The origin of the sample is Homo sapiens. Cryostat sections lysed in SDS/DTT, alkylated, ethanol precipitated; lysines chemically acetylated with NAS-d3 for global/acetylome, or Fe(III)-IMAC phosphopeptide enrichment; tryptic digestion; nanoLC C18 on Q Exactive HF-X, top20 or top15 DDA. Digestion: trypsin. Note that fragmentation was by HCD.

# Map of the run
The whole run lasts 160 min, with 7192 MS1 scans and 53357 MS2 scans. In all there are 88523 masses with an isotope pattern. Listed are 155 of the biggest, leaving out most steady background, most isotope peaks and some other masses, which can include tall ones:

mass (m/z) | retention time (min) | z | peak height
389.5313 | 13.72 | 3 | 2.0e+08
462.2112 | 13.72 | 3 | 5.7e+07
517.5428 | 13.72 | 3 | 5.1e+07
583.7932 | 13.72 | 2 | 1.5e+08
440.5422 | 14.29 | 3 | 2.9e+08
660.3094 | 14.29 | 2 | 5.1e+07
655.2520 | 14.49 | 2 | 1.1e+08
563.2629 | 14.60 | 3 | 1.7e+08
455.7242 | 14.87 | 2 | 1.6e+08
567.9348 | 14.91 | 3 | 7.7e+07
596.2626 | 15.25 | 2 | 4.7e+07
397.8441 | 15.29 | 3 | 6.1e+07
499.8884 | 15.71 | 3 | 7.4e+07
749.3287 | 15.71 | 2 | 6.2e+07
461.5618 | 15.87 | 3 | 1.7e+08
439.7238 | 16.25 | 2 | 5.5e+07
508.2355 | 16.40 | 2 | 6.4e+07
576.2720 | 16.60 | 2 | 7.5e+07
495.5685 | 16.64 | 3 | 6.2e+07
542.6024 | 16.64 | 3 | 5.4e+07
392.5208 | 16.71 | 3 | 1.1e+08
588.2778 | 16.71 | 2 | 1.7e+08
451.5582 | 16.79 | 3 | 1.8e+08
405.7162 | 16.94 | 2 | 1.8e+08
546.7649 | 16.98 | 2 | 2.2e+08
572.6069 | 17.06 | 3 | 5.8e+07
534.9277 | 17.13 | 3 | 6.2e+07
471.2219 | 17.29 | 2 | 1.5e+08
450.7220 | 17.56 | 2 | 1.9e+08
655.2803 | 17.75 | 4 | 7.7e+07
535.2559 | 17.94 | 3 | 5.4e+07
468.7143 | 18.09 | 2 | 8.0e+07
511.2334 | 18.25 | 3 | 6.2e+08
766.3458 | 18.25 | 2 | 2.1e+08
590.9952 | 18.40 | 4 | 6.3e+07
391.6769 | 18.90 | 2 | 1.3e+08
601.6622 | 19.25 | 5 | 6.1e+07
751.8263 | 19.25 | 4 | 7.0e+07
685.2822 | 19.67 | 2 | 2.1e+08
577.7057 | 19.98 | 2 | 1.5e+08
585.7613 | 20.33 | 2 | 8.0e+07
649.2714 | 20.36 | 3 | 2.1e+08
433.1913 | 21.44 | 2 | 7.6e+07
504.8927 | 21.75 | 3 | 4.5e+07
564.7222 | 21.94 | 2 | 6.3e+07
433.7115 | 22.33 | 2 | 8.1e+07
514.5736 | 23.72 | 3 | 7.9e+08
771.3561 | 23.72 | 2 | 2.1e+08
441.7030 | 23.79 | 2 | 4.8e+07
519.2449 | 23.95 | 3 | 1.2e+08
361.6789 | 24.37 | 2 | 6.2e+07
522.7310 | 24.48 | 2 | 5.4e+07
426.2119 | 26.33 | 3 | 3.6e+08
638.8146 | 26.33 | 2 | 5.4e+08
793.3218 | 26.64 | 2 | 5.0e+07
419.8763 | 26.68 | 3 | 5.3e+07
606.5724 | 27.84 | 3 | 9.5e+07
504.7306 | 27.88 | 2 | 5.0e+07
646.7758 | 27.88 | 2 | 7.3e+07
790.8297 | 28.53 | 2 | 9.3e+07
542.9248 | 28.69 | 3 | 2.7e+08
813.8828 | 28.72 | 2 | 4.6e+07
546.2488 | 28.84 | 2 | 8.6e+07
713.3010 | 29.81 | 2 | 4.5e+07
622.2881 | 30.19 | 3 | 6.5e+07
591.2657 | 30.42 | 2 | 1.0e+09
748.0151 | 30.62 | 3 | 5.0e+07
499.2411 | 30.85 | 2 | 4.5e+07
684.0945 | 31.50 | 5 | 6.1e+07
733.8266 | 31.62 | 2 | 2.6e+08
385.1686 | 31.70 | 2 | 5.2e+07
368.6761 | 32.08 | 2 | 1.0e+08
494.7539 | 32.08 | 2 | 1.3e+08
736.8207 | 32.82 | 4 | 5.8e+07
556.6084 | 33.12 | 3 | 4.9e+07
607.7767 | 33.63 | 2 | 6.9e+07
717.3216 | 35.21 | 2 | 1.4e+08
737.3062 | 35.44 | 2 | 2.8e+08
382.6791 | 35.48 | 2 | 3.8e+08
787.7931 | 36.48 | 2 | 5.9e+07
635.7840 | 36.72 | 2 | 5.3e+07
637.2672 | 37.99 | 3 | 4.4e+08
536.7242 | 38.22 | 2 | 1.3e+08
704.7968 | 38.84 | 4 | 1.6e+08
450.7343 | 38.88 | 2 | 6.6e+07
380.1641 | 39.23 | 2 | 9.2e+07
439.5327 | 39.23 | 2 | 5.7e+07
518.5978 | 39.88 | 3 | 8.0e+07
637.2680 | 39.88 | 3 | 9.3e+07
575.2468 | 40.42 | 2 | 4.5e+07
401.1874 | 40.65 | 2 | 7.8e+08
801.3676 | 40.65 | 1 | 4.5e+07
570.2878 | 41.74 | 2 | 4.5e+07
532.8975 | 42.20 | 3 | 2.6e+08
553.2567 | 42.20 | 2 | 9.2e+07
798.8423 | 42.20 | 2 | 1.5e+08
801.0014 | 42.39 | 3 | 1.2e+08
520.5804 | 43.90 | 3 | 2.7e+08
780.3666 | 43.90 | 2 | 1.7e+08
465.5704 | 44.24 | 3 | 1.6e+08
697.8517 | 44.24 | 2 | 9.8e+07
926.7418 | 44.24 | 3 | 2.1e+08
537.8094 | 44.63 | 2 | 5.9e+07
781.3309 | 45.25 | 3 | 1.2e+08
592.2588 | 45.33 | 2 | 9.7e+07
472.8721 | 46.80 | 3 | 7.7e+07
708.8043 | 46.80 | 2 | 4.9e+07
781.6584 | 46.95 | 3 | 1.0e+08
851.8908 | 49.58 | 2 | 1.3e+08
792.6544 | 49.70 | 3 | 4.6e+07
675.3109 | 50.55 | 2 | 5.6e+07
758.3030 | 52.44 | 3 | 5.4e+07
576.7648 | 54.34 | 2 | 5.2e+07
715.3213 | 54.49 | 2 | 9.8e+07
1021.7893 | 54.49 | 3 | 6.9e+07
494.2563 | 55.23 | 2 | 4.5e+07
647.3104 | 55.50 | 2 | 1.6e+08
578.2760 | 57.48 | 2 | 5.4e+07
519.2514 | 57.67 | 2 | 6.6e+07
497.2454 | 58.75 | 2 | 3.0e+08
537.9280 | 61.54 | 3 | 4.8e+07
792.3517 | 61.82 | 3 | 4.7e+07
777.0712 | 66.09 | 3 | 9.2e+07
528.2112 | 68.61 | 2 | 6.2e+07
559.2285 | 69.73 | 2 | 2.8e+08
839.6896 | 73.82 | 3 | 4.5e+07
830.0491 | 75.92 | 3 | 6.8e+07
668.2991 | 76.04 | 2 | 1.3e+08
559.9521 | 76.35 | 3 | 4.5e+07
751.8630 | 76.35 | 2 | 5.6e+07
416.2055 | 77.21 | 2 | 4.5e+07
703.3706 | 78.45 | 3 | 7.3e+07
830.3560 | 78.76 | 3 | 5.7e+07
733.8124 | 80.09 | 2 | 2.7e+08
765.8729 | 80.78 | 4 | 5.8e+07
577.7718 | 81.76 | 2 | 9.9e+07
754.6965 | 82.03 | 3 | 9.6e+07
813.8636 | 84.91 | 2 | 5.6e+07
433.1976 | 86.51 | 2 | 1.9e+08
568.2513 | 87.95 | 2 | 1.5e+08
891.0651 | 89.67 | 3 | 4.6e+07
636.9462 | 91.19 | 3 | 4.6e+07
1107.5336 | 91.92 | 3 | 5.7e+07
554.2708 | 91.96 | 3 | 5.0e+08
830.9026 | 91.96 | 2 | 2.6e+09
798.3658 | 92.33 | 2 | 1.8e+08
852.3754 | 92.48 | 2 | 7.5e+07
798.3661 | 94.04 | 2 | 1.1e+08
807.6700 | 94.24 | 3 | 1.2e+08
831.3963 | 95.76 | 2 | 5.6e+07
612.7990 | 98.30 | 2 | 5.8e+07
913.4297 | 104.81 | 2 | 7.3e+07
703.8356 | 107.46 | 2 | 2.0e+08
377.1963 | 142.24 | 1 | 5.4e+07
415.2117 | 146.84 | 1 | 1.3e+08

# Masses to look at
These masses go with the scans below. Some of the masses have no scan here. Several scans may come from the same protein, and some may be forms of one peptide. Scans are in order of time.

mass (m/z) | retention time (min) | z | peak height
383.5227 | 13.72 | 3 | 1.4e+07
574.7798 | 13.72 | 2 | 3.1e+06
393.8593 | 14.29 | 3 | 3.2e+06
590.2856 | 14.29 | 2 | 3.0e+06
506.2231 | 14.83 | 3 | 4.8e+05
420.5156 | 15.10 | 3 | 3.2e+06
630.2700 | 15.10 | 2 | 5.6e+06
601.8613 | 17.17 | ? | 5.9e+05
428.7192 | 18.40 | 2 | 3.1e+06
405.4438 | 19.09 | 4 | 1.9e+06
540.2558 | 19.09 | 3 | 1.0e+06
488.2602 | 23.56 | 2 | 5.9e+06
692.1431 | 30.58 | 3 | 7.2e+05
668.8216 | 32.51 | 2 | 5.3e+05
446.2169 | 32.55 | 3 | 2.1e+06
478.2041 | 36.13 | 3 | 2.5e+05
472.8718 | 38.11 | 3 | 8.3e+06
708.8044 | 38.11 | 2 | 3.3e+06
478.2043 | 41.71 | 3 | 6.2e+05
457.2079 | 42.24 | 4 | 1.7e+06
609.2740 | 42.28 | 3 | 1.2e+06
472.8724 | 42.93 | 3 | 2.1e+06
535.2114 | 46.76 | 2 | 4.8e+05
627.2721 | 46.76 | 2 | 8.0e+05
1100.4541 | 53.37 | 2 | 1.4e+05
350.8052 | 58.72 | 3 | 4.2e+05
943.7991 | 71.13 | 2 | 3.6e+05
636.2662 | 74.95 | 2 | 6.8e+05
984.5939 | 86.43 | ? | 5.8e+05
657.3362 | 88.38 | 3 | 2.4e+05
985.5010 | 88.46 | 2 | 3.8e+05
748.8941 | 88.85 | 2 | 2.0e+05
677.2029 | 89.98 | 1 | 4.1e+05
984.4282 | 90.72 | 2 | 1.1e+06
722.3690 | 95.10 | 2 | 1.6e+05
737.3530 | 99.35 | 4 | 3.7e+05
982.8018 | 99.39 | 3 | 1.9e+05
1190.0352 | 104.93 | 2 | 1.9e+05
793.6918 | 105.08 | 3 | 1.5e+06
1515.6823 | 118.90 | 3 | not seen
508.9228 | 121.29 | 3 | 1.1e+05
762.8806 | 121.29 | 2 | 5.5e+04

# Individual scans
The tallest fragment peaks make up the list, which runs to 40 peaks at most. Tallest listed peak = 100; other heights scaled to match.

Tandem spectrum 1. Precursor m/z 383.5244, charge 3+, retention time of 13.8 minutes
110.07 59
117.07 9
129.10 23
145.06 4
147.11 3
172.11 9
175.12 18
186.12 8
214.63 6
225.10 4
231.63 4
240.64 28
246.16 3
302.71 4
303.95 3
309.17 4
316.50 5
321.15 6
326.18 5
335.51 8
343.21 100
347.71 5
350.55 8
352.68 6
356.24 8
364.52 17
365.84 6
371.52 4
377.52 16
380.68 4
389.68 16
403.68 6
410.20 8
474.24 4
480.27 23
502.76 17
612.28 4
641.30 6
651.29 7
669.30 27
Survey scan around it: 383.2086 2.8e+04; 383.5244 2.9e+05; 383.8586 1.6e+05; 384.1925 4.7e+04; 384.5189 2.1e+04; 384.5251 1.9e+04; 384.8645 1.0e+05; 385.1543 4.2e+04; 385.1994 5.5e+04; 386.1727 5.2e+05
Matched peaks: immonium H = 110.07; a2 = 117.07; b2 = 145.06; y3++ = 172.11; y1 = 175.12; internal GK = 186.12; internal SH = 225.10; y4++ = 240.64; y2 = 246.16; y5++ = 309.17; y8+++ = 316.50; y3-NH3 = 326.18; y9+++ = 335.51; y3 = 343.21; y6++ = 352.68; y10+++ = 364.52; precursor-H2O+++ = 377.52; b8++ = 403.68; y7++ = 410.20; y8++ = 474.24; y4 = 480.27; y9++ = 502.76; a7 = 641.30; b7-H2O = 651.29; b7 = 669.30
Assignment: GSGKDSHHPAR (confidence 99%)

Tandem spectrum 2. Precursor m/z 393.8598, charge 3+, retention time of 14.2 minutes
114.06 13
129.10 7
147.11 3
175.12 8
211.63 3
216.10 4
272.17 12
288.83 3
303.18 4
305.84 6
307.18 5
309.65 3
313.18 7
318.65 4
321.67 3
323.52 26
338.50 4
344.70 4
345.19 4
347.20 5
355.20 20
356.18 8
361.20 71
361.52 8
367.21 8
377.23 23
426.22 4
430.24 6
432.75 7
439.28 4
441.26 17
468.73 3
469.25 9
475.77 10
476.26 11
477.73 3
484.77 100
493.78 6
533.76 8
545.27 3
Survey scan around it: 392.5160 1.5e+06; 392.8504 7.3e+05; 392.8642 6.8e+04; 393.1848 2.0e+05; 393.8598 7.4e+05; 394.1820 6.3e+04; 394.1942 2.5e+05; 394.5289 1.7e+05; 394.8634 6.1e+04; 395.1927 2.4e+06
Matched peaks: b1 = 114.06; y1 = 175.12; internal SQ = 216.10; y2 = 303.18; b5++ = 307.18; y5-H3PO4++ = 313.18; y8+++ = 356.18; precursor-H3PO4+++ = 361.20; y6-H3PO4++ = 377.23; y6++ = 426.22; y7-H3PO4++ = 441.26; y4-H3PO4 = 469.25; y8-H3PO4++ = 484.77; y8++ = 533.76
Assignment: [Acetyl]-ASQKRPS[Phospho]QR (confidence 99%)

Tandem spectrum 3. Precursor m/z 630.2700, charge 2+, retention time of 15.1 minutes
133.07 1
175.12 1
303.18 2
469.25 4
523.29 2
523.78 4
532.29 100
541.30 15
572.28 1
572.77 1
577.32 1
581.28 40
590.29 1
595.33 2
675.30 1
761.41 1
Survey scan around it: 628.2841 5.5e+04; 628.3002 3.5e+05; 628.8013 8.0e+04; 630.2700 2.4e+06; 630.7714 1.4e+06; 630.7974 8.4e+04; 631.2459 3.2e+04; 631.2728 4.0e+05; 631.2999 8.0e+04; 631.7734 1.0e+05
Matched peaks: y1 = 175.12; y2 = 303.18; y4-H3PO4 = 469.25; precursor-H3PO4++ = 581.28; b5-H3PO4 = 595.33; b5-H2O = 675.30
Assignment: [Acetyl]-AS[Phospho]QKRPS[Phospho]QR (confidence 90%)

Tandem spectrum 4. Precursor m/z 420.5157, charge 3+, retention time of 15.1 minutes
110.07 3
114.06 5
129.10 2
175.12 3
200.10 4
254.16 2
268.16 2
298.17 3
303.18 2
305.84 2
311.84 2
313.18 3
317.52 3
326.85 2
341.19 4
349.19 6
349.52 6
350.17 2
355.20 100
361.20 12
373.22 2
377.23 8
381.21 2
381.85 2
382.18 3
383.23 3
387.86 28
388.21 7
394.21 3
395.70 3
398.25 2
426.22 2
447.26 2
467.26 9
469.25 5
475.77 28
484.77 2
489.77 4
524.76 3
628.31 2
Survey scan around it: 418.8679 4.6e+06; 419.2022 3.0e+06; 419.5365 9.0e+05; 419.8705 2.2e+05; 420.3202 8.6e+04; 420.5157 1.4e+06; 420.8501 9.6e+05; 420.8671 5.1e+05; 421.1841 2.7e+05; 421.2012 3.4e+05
Relative to scan 2, this peptide measures about 79.97 Da heavier. The peaks in common include that scan's b1, y1, y2 and y6++.
Matched peaks: b1 = 114.06; y1 = 175.12; b5-H3PO4++ = 298.17; y2 = 303.18; y5-H3PO4++ = 313.18; y6-H3PO4++ = 377.23; precursor-H3PO4+++ = 387.86; y6++ = 426.22; y4-H3PO4 = 469.25; y8-H3PO4++ = 524.76
Assignment: [Acetyl]-AS[Phospho]QKRPS[Phospho]QR (confidence 99%)

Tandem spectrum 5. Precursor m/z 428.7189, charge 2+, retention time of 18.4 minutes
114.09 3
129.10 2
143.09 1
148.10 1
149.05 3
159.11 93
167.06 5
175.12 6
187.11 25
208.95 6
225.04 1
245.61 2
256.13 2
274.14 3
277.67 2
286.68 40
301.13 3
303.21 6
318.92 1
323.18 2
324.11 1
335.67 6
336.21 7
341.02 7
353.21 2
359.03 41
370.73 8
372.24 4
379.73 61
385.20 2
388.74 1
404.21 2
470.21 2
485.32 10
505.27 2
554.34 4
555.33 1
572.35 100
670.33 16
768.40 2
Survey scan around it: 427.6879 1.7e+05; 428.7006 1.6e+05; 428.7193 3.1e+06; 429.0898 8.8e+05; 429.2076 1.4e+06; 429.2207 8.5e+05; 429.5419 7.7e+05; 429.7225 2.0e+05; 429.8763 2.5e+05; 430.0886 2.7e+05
Matched peaks: a2 = 159.11; y1 = 175.12; b2 = 187.11; b3-H2O = 256.13; b3 = 274.14; y5-H3PO4++ = 286.68; y2 = 303.21; y5++ = 335.67; y6-H3PO4++ = 336.21; y3-H3PO4 = 372.24; precursor-H3PO4++ = 379.73; y6++ = 385.20; y3 = 470.21; y4-H3PO4 = 485.32; y5-H3PO4 = 572.35; y5 = 670.33
Assignment: SVSLS[Phospho]KR (confidence 95%)

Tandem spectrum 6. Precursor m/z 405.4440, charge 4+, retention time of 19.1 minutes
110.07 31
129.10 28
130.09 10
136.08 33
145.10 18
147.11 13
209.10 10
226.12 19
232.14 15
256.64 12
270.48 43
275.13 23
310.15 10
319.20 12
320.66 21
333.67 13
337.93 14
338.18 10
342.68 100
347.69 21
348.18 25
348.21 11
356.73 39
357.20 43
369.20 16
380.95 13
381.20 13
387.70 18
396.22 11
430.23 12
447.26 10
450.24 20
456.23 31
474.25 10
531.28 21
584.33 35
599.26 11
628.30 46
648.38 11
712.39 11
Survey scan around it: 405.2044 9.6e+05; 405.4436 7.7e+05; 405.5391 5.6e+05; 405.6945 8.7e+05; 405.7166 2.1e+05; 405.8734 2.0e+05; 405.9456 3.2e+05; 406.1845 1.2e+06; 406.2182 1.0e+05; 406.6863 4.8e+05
Matched peaks: immonium H = 110.07; immonium Y = 136.08; a2 = 145.10; y2 = 232.14; y7+++ = 270.48; b3 = 310.15; y6-H2O++ = 347.69; y6-NH3++ = 348.18; y3 = 369.20; precursor-H3PO4++++ = 380.95; precursor-H3PO4++++ 13C = 381.20; y7-H2O++ = 396.22; y4 = 456.23; y5 = 584.33; b6-H3PO4 = 599.26; y6 = 712.39
Assignment: TAHYGS[Phospho]LPQKSHGR (confidence 95%)

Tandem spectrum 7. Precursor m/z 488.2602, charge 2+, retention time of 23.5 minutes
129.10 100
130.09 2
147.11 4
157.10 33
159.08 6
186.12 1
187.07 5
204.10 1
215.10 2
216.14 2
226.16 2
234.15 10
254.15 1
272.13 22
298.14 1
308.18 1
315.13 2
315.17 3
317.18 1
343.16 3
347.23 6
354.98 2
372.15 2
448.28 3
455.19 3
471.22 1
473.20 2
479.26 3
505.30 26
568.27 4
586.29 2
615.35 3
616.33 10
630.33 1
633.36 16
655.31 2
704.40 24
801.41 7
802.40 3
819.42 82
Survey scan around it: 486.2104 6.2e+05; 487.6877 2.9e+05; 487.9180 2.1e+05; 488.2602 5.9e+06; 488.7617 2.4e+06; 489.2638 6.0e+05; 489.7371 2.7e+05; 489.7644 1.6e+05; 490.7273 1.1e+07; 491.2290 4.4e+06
Matched peaks: a2 = 129.10; y1-NH3 = 130.09; y1 = 147.11; b2 = 157.10; internal GT = 159.08; internal DA = 187.07; internal VD = 215.10; y2-H2O = 216.14; y2 = 234.15; b3 = 272.13; y6-H2O++ = 308.18; internal DAQ = 315.13; a4 = 315.17; y6++ = 317.18; b4 = 343.16; y3 = 347.23; internal DAQG = 372.15; y4 = 448.28; b5 = 471.22; precursor-H2O++ = 479.26; y5 = 505.30; y6-H2O = 615.35; y6-NH3 = 616.33; y6 = 633.36; y7 = 704.40; y8-H2O = 801.41; y8-NH3 = 802.40; y8 = 819.42
Assignment: GVDAQGTLSK (confidence 99%)

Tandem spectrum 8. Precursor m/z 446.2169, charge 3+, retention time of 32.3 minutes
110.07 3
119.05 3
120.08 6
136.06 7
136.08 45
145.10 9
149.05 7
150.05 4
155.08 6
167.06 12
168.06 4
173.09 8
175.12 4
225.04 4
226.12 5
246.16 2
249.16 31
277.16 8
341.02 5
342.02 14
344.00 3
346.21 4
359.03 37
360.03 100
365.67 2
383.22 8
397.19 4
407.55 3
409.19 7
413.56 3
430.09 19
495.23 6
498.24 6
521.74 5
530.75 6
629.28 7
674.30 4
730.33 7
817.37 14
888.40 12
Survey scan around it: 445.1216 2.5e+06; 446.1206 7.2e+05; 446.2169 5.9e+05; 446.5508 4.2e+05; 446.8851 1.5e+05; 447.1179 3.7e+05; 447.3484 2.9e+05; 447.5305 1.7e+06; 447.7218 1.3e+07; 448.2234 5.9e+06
Matched peaks: immonium H = 110.07; immonium Y = 136.08; y1 = 175.12; y2 = 246.16; a2 = 249.16; b2 = 277.16; y6++ = 365.67; y3 = 383.22; y7++ = 409.19; y9++ = 495.23; y4 = 498.24; y10-H2O++ = 521.74; y10++ = 530.75; y5 = 629.28; y6 = 730.33; y7 = 817.37; y8 = 888.40
Assignment: YLATASTMDHAR (confidence 99%)

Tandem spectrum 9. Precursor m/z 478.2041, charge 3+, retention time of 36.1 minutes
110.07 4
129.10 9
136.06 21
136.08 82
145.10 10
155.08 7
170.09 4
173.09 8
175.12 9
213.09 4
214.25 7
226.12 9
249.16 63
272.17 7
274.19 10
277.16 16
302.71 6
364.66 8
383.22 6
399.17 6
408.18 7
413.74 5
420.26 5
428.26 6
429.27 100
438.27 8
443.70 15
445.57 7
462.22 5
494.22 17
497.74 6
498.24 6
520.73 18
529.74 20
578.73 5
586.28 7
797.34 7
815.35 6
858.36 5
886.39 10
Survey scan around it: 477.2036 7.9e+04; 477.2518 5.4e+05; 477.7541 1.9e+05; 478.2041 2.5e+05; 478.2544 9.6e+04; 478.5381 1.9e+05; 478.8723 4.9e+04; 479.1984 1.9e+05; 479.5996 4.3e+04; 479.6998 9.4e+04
Relative to scan 8, the neutral mass is about 95.96 Da heavier. Shared peaks include that scan's b2, y1, y3 and y4. Shifted by that mass, divided by the ion's charge: scan 8's y10++ to 578.73.
Matched peaks: immonium H = 110.07; immonium Y = 136.08; internal AT-CO = 145.10; internal AT-H2O = 155.08; internal AT = 173.09; y1 = 175.12; a2 = 249.16; b2 = 277.16; y6-H3PO4++ = 364.66; y3 = 383.22; y7-H3PO4++ = 408.18; y8-H3PO4++ = 443.70; y9-H3PO4++ = 494.22; y4 = 498.24; y10-H3PO4++ = 529.74; y10++ = 578.73; y11-H3PO4++ = 586.28; y7-H3PO4 = 815.35; y8-H3PO4 = 886.39
Assignment: YLATAST[Phospho]M[Oxidation]DHAR (confidence 70%); YLATAS[Phospho]TM[Oxidation]DHAR (confidence 25%)
The fragments leave the site open.

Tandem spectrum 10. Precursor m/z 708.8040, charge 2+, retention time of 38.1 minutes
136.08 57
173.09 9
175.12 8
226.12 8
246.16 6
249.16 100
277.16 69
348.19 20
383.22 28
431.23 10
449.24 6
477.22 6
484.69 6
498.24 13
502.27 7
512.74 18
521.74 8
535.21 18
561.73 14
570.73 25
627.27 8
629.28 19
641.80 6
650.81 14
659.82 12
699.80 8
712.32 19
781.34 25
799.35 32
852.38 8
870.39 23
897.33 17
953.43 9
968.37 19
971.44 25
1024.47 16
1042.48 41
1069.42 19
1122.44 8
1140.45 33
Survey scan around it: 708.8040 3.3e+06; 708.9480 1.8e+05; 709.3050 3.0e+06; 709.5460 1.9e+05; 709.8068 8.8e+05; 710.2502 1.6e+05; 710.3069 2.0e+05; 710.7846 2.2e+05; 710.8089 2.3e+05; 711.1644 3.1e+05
Compared with scan 8, the neutral mass is about 79.96 Da heavier. The peaks in common include that scan's b2, y1, y2, y3, y4 and y5. Moved by the same mass, divided by the ion's charge: scan 8's y7 to 897.33, y8 to 968.37, y9++ to 535.21, y10++ to 570.73.
Matched peaks: immonium Y = 136.08; internal AT = 173.09; y1 = 175.12; y2 = 246.16; a2 = 249.16; b2 = 277.16; b3 = 348.19; y3 = 383.22; b4-H2O = 431.23; b4 = 449.24; y8++ = 484.69; y4 = 498.24; b5-H2O = 502.27; y10-H3PO4++ = 521.74; y9++ = 535.21; y10-H2O++ = 561.73; y10++ = 570.73; y11++ = 627.27; y5 = 629.28; precursor-H3PO4++ = 659.82; precursor-H2O++ = 699.80; y6-H3PO4 = 712.32; y7-H3PO4 = 799.35; y8-H3PO4 = 870.39; y7 = 897.33; y8 = 968.37; y9-H3PO4 = 971.44; y10-H3PO4 = 1042.48; y9 = 1069.42; y10-H2O = 1122.44; y10 = 1140.45
Assignment: YLATAST[Phospho]MDHAR (confidence 95%); YLATAS[Phospho]TMDHAR (confidence 5%)
The fragments leave the site open.

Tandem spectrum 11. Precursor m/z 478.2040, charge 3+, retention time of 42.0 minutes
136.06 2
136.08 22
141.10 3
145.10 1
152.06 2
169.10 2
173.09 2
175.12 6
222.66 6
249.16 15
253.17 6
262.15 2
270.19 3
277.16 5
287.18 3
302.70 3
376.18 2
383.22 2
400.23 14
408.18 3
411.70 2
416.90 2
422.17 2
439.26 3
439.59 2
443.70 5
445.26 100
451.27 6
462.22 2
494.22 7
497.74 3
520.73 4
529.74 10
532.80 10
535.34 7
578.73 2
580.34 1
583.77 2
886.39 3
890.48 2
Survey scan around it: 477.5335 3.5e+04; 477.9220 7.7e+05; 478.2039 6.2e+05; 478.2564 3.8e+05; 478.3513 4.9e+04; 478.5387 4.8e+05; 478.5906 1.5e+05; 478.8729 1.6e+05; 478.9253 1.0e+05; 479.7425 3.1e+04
Against scan 10, the neutral mass is about 16.00 Da heavier. Recurring here: scan 10's b2, y1 and y3. Moved by the same mass, divided by the ion's charge: that scan's y10++ to 578.73.
Matched peaks: immonium Y = 136.08; y1 = 175.12; a2 = 249.16; b2 = 277.16; y3 = 383.22; y7-H3PO4++ = 408.18; y8-H3PO4++ = 443.70; y9-H3PO4++ = 494.22; y10-H3PO4++ = 529.74; y10++ = 578.73; y8-H3PO4 = 886.39
Assignment: YLATAS[Phospho]TM[Oxidation]DHAR (confidence 75%); YLATAST[Phospho]M[Oxidation]DHAR (confidence 25%)
The fragments leave the site open.

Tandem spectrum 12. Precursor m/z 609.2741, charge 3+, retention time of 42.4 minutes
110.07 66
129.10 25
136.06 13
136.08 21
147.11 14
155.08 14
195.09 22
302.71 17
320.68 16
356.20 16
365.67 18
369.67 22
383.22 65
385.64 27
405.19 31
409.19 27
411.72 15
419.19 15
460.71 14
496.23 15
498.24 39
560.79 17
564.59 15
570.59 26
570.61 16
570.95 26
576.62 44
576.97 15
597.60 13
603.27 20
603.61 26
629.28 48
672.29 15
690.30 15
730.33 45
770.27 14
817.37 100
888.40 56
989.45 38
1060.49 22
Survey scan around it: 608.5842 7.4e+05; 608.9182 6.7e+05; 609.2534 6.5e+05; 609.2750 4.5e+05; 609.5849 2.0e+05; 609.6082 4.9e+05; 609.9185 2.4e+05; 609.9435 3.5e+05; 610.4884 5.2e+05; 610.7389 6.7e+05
Relative to scan 10, this peptide measures about 409.21 Da heavier. Recurring here: scan 10's y3, y4 and y5.
Matched peaks: immonium H = 110.07; immonium Y = 136.08; b2 = 195.09; y6++ = 365.67; y3 = 383.22; y7++ = 409.19; b7++ = 419.19; b8-H2O++ = 460.71; b9-H2O++ = 496.23; y4 = 498.24; precursor-H3PO4+++ = 576.62; precursor-H2O+++ = 603.27; precursor-H2O+++ 13C = 603.61; y5 = 629.28; y6 = 730.33; y7 = 817.37; y8 = 888.40; y9 = 989.45; y10 = 1060.49
Assignment: HGS[Phospho]KYLATASTMDHAR (confidence 75%); HGSKY[Phospho]LATASTMDHAR (confidence 25%)
The fragments leave the site open.

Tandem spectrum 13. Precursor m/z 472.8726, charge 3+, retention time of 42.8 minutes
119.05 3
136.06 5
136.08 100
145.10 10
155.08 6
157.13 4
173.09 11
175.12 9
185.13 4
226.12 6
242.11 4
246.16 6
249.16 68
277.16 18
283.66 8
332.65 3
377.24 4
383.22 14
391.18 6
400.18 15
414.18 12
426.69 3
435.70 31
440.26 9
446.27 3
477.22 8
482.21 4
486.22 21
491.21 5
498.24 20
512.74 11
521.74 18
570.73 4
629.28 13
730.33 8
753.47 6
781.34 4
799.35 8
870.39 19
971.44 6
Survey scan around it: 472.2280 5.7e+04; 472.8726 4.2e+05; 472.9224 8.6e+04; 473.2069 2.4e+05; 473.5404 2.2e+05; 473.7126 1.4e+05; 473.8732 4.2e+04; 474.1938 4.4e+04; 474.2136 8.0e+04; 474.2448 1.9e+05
The same neutral mass as scan 10, in a different charge state, but 5 min later. A modification may sit on another residue here, which would move the fragments between the two sites. The peaks in common include that scan's b2, y1, y2, y3, y4, y5 and y10++.
Matched peaks: immonium Y = 136.08; internal AT-CO = 145.10; internal AT-H2O = 155.08; internal LA-CO = 157.13; internal AT = 173.09; y1 = 175.12; internal LA = 185.13; y2 = 246.16; a2 = 249.16; b2 = 277.16; y3 = 383.22; y7-H3PO4++ = 400.18; y8-H3PO4++ = 435.70; y9-H3PO4++ = 486.22; y4 = 498.24; y10-H3PO4++ = 521.74; y10++ = 570.73; y5 = 629.28; y6 = 730.33; y7-H3PO4 = 799.35; y8-H3PO4 = 870.39; y9-H3PO4 = 971.44
Assignment: YLATAS[Phospho]TMDHAR (confidence 98%)

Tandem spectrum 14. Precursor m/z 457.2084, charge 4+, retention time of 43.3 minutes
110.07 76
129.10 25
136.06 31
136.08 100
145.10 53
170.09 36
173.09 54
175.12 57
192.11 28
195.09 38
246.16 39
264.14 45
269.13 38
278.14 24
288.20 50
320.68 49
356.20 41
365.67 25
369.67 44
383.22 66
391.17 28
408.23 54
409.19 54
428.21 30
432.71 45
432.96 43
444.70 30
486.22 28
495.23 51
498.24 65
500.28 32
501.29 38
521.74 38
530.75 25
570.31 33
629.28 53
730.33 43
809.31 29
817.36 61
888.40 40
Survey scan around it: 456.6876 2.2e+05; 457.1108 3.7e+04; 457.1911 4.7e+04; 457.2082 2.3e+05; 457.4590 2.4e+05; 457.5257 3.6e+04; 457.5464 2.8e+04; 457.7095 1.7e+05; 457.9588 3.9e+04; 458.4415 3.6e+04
Relative to scan 13, the neutral mass is about 409.21 Da heavier. Shared peaks include scan 13's y1, y2, y3, y4, y5 and y6.
Matched peaks: immonium H = 110.07; immonium Y = 136.08; internal AT-CO = 145.10; internal AT = 173.09; y1 = 175.12; y3++ = 192.11; b2 = 195.09; y2 = 246.16; b5-H3PO4++ = 278.14; y6++ = 365.67; y3 = 383.22; y7++ = 409.19; precursor-H3PO4++++ = 432.71; precursor-H3PO4++++ 13C = 432.96; y8++ = 444.70; y9-H2O++ = 486.22; y9++ = 495.23; y4 = 498.24; y10-H2O++ = 521.74; y10++ = 530.75; y5 = 629.28; y6 = 730.33; y7 = 817.36; y8 = 888.40
Assignment: HGS[Phospho]KYLATASTMDHAR (confidence 98%)

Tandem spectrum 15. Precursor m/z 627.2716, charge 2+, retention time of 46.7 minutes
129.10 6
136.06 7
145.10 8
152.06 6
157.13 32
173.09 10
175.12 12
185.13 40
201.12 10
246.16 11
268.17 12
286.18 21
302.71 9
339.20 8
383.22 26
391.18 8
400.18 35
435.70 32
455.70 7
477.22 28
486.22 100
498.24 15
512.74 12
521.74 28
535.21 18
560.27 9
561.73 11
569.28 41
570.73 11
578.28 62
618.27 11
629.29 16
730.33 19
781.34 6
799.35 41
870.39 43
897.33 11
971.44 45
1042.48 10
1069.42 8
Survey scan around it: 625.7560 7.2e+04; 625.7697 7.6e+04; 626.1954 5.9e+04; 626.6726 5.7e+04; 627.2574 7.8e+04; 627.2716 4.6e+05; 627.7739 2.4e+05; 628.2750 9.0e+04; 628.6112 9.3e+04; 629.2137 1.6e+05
Against scan 10, this peptide measures about 163.06 Da lighter. Recurring here: that scan's y2, y3, y4, y5, y7, y9, y9++ and y10++. Moved by the same mass: scan 10's b3 to 185.13 (b2 here), b4 to 286.18 (b3 here).
Matched peaks: internal AT-CO = 145.10; a2 = 157.13; internal AT = 173.09; y1 = 175.12; b2 = 185.13; y2 = 246.16; b3-H2O = 268.17; b3 = 286.18; b4-H2O = 339.20; y3 = 383.22; y7-H3PO4++ = 400.18; y8-H3PO4++ = 435.70; y9-H3PO4++ = 486.22; y4 = 498.24; y10-H3PO4++ = 521.74; y9++ = 535.21; y10-H2O++ = 561.73; y10++ = 570.73; precursor-H3PO4++ = 578.28; precursor-H2O++ = 618.27; y5 = 629.29; y6 = 730.33; y7-H3PO4 = 799.35; y8-H3PO4 = 870.39; y7 = 897.33; y9-H3PO4 = 971.44; y10-H3PO4 = 1042.48; y9 = 1069.42
Assignment: LATAS[Phospho]TMDHAR (confidence 98%)

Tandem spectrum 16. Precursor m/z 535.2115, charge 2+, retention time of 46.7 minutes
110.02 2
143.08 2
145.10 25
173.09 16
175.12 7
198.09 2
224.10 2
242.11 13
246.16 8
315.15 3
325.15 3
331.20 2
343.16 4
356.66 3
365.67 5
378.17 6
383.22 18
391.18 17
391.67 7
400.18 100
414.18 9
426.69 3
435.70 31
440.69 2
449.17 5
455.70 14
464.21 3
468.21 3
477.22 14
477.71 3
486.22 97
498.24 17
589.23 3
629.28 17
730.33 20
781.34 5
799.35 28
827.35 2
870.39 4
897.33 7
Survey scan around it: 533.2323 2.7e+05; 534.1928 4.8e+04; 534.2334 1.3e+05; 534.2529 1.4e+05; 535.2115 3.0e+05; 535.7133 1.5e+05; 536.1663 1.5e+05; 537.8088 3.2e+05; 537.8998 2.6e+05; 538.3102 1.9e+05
Against scan 15, the neutral mass is about 184.12 Da lighter. The two peak together, so the shorter may have broken off the longer in the ion source. The peaks in common include that scan's y1, y2, y3, y4, y5, y6 and y7.
Matched peaks: a2 = 145.10; b2 = 173.09; y1 = 175.12; b3-H3PO4 = 242.11; y2 = 246.16; y5++ = 315.15; b4-H3PO4 = 343.16; y6-H2O++ = 356.66; y6++ = 365.67; y3 = 383.22; y7-H3PO4++ = 400.18; y8-H3PO4++ = 435.70; y7++ = 449.17; precursor-H3PO4++ = 486.22; y4 = 498.24; b6-H3PO4 = 589.23; y5 = 629.28; y6 = 730.33; y7-H3PO4 = 799.35; y8-H3PO4 = 870.39; y7 = 897.33
Assignment: TAS[Phospho]TMDHAR (confidence 99%)

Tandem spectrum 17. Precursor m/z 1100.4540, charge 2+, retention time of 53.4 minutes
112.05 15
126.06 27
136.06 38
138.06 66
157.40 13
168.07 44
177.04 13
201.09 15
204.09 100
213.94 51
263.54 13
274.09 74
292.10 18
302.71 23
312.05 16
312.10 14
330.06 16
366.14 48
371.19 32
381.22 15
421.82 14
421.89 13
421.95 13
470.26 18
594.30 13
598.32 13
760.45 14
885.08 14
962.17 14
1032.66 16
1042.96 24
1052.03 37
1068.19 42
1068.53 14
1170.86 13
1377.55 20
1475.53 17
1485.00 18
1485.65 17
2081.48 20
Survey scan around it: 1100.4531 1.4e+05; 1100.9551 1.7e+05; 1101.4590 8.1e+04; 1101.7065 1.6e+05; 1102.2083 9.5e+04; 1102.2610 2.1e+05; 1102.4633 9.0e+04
Matched peaks: no ion series assigned
Assignment: no peptide assigned

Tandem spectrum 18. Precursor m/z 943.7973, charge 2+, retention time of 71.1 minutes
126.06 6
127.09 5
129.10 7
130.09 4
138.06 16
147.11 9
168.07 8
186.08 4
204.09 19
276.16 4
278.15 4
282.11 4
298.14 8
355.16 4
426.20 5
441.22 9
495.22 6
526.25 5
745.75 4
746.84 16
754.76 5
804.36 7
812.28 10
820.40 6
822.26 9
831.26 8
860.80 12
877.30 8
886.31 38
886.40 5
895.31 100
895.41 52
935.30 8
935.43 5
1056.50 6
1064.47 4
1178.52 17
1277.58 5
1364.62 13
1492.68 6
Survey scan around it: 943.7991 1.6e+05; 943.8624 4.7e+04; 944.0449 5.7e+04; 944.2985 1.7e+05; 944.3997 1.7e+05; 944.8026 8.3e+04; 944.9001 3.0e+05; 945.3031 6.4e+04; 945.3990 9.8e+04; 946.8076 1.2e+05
Matched peaks: no ion series assigned
Assignment: none found

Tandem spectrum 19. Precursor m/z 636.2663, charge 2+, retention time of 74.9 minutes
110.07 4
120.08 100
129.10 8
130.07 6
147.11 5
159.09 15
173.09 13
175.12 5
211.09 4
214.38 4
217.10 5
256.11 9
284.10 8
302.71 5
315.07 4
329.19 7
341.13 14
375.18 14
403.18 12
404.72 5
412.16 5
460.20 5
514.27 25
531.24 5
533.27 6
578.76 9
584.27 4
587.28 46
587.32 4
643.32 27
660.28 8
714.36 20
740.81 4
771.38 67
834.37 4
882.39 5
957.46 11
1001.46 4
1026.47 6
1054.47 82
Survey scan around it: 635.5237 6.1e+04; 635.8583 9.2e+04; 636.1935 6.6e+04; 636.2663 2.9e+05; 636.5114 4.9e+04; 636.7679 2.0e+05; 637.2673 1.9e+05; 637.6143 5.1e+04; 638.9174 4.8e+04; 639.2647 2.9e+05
Matched peaks: immonium F = 120.08; immonium W = 159.09; y2 = 173.09; b2-H3PO4 = 217.10; b2 = 315.07; y3 = 329.19; b3-H3PO4 = 403.18; b4-H3PO4 = 460.20; y5 = 514.27; b5-H3PO4 = 531.24; precursor-H3PO4++ = 587.28; y6 = 643.32; b6-H3PO4 = 660.28; y7 = 714.36; y8 = 771.38; y9 = 957.46; b9-H3PO4 = 1001.46; y10-H3PO4 = 1026.47
Assignment: FS[Phospho]WGAEGQRPG (confidence 99%)

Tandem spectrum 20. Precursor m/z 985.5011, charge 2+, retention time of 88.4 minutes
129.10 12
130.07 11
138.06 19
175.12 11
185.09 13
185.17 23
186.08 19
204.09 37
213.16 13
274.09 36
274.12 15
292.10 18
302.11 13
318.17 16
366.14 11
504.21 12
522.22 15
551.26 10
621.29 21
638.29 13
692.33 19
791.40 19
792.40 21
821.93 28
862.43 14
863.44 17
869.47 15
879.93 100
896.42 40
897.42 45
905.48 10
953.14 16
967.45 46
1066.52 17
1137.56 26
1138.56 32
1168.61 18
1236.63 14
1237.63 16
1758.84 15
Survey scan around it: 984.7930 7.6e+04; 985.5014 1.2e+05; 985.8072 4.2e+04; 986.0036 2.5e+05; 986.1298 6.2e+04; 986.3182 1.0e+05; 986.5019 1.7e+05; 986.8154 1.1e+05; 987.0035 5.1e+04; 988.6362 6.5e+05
Matched peaks: a2 = 185.17; b2 = 213.16; y3 = 318.17; internal PSSSY = 522.22; internal PSSSYV = 621.29; y9-H3PO4 = 869.47; y8 = 896.42; y8 13C = 897.42; y9 = 967.45; y10 = 1066.52; y11 = 1137.56; y11 13C = 1138.56; y12 = 1236.63; y12 13C = 1237.63
Assignment: LVPSSSYVAVAPVKSS[Phospho]PTT (confidence 80%); LVPSSSYVAVAPVKS[Phospho]SPTT (confidence 10%)
The fragments leave the site open.

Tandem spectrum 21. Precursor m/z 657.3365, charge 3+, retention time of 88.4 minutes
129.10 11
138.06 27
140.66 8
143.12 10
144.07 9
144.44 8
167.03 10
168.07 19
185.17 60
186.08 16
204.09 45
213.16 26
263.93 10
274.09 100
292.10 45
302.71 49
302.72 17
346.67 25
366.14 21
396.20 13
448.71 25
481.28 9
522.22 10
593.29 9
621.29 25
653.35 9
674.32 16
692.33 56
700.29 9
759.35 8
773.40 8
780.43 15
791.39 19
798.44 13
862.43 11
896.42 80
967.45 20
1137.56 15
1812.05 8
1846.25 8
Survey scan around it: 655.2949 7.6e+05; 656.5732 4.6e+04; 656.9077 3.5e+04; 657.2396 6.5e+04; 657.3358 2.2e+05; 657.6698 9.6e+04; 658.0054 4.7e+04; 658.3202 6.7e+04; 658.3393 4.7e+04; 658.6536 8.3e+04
Matched peaks: a2 = 185.17; b2 = 213.16; y8++ = 448.71; internal PSSSY = 522.22; internal PSSSYV = 621.29; y6 = 700.29; y8-H3PO4 = 798.44; y8 = 896.42; y9 = 967.45; y11 = 1137.56
Assignment: LVPSSSYVAVAPVKSS[Phospho]PTT (confidence 70%); LVPSSSYVAVAPVKS[Phospho]SPTT (confidence 10%); LVPSSSYVAVAPVKSSPT[Phospho]T (confidence 5%); LVPSSSYVAVAPVKSSPTT[Phospho] (confidence 5%)
The fragments leave the site open.

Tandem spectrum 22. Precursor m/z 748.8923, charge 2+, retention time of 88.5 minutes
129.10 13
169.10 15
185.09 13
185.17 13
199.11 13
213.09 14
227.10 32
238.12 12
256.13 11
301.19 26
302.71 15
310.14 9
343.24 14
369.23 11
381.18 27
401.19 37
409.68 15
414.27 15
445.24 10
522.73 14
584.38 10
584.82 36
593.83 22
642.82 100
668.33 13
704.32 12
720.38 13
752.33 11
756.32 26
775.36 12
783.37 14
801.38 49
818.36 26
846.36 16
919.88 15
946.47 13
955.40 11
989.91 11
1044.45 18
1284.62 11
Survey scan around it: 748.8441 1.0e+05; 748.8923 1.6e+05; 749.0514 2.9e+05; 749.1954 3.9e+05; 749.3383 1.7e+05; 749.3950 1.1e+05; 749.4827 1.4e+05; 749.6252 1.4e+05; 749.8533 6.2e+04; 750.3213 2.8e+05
Matched peaks: y1-H2O = 129.10; a2 = 185.17; y3 = 343.24; y4 = 414.27; y6 = 584.38; y12-H3PO4++ = 593.83; y12++ = 642.82; y12 = 1284.62
Assignment: LVPSSS[Phospho]YVAVAPVK (confidence 40%); LVPSS[Phospho]SYVAVAPVK (confidence 30%); LVPS[Phospho]SSYVAVAPVK (confidence 15%)
The fragments leave the site open.

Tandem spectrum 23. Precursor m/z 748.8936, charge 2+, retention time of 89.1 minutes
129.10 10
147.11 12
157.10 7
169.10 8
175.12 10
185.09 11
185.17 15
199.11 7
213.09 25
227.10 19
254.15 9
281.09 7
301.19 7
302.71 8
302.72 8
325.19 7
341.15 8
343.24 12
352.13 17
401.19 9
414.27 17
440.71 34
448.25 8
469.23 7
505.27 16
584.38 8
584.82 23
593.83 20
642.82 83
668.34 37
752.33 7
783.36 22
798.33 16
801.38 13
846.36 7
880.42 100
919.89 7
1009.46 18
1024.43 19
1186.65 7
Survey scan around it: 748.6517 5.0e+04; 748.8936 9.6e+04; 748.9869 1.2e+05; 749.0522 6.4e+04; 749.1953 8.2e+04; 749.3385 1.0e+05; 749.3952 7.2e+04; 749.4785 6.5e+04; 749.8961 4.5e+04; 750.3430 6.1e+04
Matched peaks: y1-H2O = 129.10; y1 = 147.11; a2 = 185.17; y3 = 343.24; y4 = 414.27; y6 = 584.38; y12-H3PO4++ = 593.83; y12++ = 642.82; y12-H3PO4 = 1186.65
Assignment: LVPSSS[Phospho]YVAVAPVK (confidence 40%); LVPSS[Phospho]SYVAVAPVK (confidence 30%); LVPS[Phospho]SSYVAVAPVK (confidence 20%)
The fragments leave the site open.

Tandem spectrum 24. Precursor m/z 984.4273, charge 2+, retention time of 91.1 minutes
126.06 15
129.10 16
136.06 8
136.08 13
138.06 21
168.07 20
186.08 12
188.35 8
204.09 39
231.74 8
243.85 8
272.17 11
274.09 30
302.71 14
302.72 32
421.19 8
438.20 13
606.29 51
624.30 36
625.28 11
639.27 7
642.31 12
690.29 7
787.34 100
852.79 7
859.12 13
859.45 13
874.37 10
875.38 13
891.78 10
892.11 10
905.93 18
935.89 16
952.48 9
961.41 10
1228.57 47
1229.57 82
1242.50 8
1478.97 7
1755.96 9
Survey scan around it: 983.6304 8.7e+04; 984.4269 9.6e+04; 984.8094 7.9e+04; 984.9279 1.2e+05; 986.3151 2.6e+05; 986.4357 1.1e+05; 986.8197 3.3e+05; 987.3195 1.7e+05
Matched peaks: internal PPMGNQ = 625.28; b7-H3PO4 = 642.31; y7 = 690.29; y8 = 787.34; y9 = 874.37; y10 = 961.41; y13 = 1228.57
Assignment: SS[Phospho]PTTSVPAVSSPPMGNQSG (confidence 40%); SSPTTS[Phospho]VPAVSSPPMGNQSG (confidence 15%); S[Phospho]SPTTSVPAVSSPPMGNQSG (confidence 15%); SSPTT[Phospho]SVPAVSSPPMGNQSG (confidence 10%)
The fragments leave the site open.

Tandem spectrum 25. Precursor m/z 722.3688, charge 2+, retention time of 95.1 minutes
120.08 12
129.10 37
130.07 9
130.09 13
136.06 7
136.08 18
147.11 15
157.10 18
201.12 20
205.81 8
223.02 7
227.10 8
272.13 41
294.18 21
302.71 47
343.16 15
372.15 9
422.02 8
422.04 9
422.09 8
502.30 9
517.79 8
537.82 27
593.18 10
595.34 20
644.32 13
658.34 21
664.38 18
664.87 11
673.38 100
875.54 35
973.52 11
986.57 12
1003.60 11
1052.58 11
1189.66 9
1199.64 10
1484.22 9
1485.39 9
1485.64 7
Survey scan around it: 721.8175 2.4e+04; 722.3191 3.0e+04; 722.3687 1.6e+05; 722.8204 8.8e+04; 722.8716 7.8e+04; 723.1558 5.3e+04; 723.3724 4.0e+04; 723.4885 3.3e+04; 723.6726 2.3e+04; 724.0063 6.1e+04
Compared with scan 7, the neutral mass is about 468.22 Da heavier. The peaks in common include that scan's b2, b3, b4 and y1. Shifted by that mass: that scan's y5 to 973.52 (y8 here).
Matched peaks: immonium F = 120.08; a2 = 129.10; y1-NH3 = 130.09; y1 = 147.11; b2 = 157.10; b3 = 272.13; y2 = 294.18; b4 = 343.16; internal DAQG = 372.15; y9-H3PO4++ = 502.30; y10-H3PO4++ = 537.82; y11-H3PO4++ = 595.34; y11++ = 644.32; precursor-H3PO4++ = 673.38; y8-H3PO4 = 875.54; y8 = 973.52; y9-H3PO4 = 1003.60; b11-H3PO4 = 1052.58; y11-H3PO4 = 1189.66; b12-H3PO4 = 1199.64
Assignment: GVDAQGTLS[Phospho]KIFK (confidence 70%); GVDAQGT[Phospho]LSKIFK (confidence 30%)
The fragments leave the site open.

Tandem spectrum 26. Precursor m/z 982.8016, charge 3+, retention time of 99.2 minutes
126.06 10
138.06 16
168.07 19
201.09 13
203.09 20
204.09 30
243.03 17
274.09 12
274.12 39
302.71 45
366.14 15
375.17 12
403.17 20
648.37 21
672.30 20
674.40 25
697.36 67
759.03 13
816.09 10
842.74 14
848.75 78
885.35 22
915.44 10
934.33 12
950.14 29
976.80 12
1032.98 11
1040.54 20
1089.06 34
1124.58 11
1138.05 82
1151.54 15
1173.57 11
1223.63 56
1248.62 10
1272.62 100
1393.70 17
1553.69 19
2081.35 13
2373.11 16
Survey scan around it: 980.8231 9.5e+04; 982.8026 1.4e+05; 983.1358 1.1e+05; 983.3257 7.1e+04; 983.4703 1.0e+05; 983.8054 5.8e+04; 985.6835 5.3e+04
Matched peaks: internal AE = 201.09; b2 = 203.09; b3 = 274.12; a4 = 375.17; b4 = 403.17; y12-H3PO4++ = 648.37; b7 = 672.30; y6 = 674.40; y12++ = 697.36; y26+++ = 915.44; precursor-H3PO4+++ = 950.14; precursor-H2O+++ = 976.80; y19++ = 1032.98; y20-H3PO4++ = 1040.54; y21-H3PO4++ = 1089.06; y22-H3PO4++ = 1124.58; y21++ = 1138.05; y22++ = 1173.57; y24-H3PO4++ = 1223.63; y24++ = 1272.62; y12 = 1393.70; b16 = 1553.69
Assignment: MAAEPTAPLSHSASSDPADRLS[Phospho]PFLAAR (confidence 90%)

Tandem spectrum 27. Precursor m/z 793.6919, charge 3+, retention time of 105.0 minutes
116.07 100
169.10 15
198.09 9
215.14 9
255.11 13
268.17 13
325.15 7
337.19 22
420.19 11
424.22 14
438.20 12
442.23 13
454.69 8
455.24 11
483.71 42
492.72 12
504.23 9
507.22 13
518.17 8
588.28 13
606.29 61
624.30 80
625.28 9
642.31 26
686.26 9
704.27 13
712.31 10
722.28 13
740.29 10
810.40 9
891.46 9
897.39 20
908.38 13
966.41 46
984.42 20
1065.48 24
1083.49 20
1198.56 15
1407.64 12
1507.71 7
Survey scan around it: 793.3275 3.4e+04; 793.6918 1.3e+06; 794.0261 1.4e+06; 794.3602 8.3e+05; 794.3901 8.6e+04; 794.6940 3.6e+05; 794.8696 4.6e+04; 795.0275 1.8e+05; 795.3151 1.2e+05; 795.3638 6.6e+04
Matched peaks: y1 = 116.07; y2 = 215.14; internal VPA = 268.17; internal PAVSS = 442.23; internal PPMGNQ = 625.28; b7-H3PO4 = 642.31; b7-H2O = 722.28; b7 = 740.29; b9-H3PO4 = 810.40; b9 = 908.38; y11-H2O = 1083.49; y12 = 1198.56
Assignment: SS[Phospho]PTTSVPAVSSPPMGNQSGQSVP (confidence 30%); SSPTT[Phospho]SVPAVSSPPMGNQSGQSVP (confidence 5%); SSPTTS[Phospho]VPAVSSPPMGNQSGQSVP (confidence 5%); SSPT[Phospho]TSVPAVSSPPMGNQSGQSVP (confidence 5%)
The fragments leave the site open.

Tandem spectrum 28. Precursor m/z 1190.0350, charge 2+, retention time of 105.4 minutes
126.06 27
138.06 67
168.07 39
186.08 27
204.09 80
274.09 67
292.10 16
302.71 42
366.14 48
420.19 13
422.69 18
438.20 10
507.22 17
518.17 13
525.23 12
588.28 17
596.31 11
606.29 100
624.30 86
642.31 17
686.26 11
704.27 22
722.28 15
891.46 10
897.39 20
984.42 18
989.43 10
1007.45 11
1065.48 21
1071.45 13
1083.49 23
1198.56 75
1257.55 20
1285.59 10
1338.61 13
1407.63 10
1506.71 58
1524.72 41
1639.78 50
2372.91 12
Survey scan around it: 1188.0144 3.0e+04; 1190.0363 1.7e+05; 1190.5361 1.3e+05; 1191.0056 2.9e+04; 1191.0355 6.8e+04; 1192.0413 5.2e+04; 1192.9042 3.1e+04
Matched peaks: b7-H3PO4 = 642.31; b7-H2O = 722.28; b10-H2O = 989.43; b10 = 1007.45; y11-H2O = 1083.49; y12 = 1198.56; y13 = 1285.59; y16-H2O = 1524.72; y17 = 1639.78
Assignment: SS[Phospho]PTTSVPAVSSPPMGNQSGQSVP (confidence 35%); SSPTT[Phospho]SVPAVSSPPMGNQSGQSVP (confidence 5%); SSPT[Phospho]TSVPAVSSPPMGNQSGQSVP (confidence 5%); S[Phospho]SPTTSVPAVSSPPMGNQSGQSVP (confidence 5%)
The fragments leave the site open.

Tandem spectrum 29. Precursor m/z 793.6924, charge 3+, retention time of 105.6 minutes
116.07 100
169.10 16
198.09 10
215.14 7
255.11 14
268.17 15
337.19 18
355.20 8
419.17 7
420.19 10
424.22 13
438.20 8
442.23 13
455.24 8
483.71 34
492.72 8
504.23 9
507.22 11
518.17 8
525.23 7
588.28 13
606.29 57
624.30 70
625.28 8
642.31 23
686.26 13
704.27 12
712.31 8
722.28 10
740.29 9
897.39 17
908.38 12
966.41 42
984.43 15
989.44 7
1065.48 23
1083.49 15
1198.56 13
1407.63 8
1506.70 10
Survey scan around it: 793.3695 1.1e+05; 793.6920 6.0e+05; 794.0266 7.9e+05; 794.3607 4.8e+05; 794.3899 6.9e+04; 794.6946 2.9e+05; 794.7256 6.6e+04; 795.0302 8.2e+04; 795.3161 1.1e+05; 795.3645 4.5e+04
Matched peaks: y1 = 116.07; y2 = 215.14; internal VPA = 268.17; internal SVPA = 355.20; internal PAVSS = 442.23; internal PPMGNQ = 625.28; b7-H3PO4 = 642.31; b7-H2O = 722.28; b7 = 740.29; b9 = 908.38; b10-H2O = 989.44; y11-H2O = 1083.49; y12 = 1198.56
Assignment: SS[Phospho]PTTSVPAVSSPPMGNQSGQSVP (confidence 30%); SSPTTS[Phospho]VPAVSSPPMGNQSGQSVP (confidence 5%); SSPTT[Phospho]SVPAVSSPPMGNQSGQSVP (confidence 5%); SSPT[Phospho]TSVPAVSSPPMGNQSGQSVP (confidence 5%)
The fragments leave the site open.

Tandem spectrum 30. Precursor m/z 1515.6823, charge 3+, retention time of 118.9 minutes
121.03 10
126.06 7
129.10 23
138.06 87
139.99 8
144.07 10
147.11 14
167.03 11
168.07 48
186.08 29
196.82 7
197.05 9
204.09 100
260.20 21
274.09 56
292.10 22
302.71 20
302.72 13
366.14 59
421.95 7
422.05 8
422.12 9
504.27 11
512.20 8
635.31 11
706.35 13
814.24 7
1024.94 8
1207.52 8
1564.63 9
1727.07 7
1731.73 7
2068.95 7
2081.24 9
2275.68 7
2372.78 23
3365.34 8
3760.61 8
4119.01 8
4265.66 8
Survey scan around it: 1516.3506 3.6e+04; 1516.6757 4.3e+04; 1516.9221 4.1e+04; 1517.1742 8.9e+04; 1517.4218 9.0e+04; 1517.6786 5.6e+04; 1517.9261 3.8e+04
Matched peaks: no ion series assigned
Assignment: none found

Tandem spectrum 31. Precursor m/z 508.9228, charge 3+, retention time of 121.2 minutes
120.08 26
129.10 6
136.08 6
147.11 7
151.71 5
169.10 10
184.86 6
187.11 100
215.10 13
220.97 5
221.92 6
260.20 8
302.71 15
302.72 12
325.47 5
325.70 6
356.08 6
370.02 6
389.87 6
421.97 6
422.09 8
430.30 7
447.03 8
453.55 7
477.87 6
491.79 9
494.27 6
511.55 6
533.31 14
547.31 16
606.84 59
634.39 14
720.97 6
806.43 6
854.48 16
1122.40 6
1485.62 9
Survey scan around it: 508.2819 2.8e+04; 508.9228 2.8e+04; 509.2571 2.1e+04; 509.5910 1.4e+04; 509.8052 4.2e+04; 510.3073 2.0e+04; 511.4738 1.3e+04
Matched peaks: immonium F = 120.08; y1-H2O = 129.10; immonium Y = 136.08; y1 = 147.11; a2 = 187.11; b2 = 215.10; y2 = 260.20; y4 = 430.30; y9++ = 491.79; y10-H3PO4++ = 533.31; y11-H3PO4++ = 606.84; y6 = 634.39; y8 = 854.48
Assignment: DVFT[Phospho]KGYGFGLIK (confidence 99%)

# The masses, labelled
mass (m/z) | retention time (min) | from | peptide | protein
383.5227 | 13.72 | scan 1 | GSGKDSHHPAR | MBP
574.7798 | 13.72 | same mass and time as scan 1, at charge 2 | GSGKDSHHPAR | MBP
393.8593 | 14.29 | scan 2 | [Acetyl]-ASQKRPS[Phospho]QR | MBP
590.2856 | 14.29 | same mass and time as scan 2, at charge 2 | [Acetyl]-ASQKRPS[Phospho]QR | MBP
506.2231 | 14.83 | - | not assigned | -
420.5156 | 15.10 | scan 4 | [Acetyl]-AS[Phospho]QKRPS[Phospho]QR | MBP
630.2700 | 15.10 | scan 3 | [Acetyl]-AS[Phospho]QKRPS[Phospho]QR | MBP
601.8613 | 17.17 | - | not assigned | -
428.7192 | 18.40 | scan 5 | SVSLS[Phospho]KR | TBC1D24 (or a close relative)
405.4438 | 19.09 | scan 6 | TAHYGS[Phospho]LPQKSHGR | MBP
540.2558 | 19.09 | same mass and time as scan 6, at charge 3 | TAHYGS[Phospho]LPQKSHGR | MBP
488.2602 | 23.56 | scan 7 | GVDAQGTLSK | MBP
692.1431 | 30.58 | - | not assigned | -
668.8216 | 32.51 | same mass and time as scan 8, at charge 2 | YLATASTMDHAR | MBP
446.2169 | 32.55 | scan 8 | YLATASTMDHAR | MBP
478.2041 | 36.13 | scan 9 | YLATAST[Phospho]M[Oxidation]DHAR (site uncertain) | MBP
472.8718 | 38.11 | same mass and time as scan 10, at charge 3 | YLATAST[Phospho]MDHAR (site uncertain) | MBP
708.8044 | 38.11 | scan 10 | YLATAST[Phospho]MDHAR (site uncertain) | MBP
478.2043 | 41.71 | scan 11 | YLATAS[Phospho]TM[Oxidation]DHAR (site uncertain) | MBP
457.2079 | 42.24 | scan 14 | HGS[Phospho]KYLATASTMDHAR | MBP
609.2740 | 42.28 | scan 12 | HGS[Phospho]KYLATASTMDHAR (site uncertain) | MBP
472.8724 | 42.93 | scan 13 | YLATAS[Phospho]TMDHAR | MBP
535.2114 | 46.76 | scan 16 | TAS[Phospho]TMDHAR | MBP
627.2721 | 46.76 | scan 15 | LATAS[Phospho]TMDHAR | MBP
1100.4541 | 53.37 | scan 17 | not assigned | -
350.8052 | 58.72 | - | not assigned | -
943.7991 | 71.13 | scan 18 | not assigned | -
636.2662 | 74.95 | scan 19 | FS[Phospho]WGAEGQRPG | MBP
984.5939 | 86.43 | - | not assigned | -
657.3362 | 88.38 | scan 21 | LVPSSSYVAVAPVKSS[Phospho]PTT (site uncertain) | ATP2B4 (or a close relative)
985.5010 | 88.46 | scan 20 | LVPSSSYVAVAPVKSS[Phospho]PTT (site uncertain) | ATP2B4 (or a close relative)
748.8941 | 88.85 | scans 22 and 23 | LVPSSS[Phospho]YVAVAPVK (site uncertain) | ATP2B4 (or a close relative)
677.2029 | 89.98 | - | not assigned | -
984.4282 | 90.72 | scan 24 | SS[Phospho]PTTSVPAVSSPPMGNQSG (only a guess) | ATP2B4 (or a close relative), if the peptide is right
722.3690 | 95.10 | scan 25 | GVDAQGTLS[Phospho]KIFK (site uncertain) | MBP
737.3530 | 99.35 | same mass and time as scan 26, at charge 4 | MAAEPTAPLSHSASSDPADRLS[Phospho]PFLAAR | TBC1D24
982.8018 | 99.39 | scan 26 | MAAEPTAPLSHSASSDPADRLS[Phospho]PFLAAR | TBC1D24
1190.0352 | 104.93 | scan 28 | SS[Phospho]PTTSVPAVSSPPMGNQSGQSVP (only a guess) | ATP2B4 (or a close relative), if the peptide is right
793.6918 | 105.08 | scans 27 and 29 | SS[Phospho]PTTSVPAVSSPPMGNQSGQSVP (only a guess) | ATP2B4 (or a close relative), if the peptide is right
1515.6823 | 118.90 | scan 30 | not assigned | -
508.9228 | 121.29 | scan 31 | DVFT[Phospho]KGYGFGLIK | VDAC1
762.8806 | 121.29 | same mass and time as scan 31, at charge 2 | DVFT[Phospho]KGYGFGLIK | VDAC1

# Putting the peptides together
- Scans 1, 2, 3, 4, 6, 7, 8, 9, 10, 11, 12, 13, 14, 15, 16, 19 and 25: 10 peptides of Myelin basic protein (MBP, P02686). These scans cover residues 135-159, 189-213, 248-258 and 277-289 of its 304 residues.
- Scans 5 and 26: 2 peptides of TBC1 domain family member 24 (TBC1D24, Q9ULP9). These scans cover residues 322-328 and 459-486 of its 559 residues. 1 of the peptides could also come from a close relative.
- Scans 20, 21, 22 and 23: 2 peptides of Isoform XA of Plasma membrane calcium-transporting ATPase 4 (ATP2B4, P23634-2). These scans cover residues 1133-1151 of its 1170 residues. Each could also come from a close relative. Scans 24, 27, 28 and 29 may belong here too.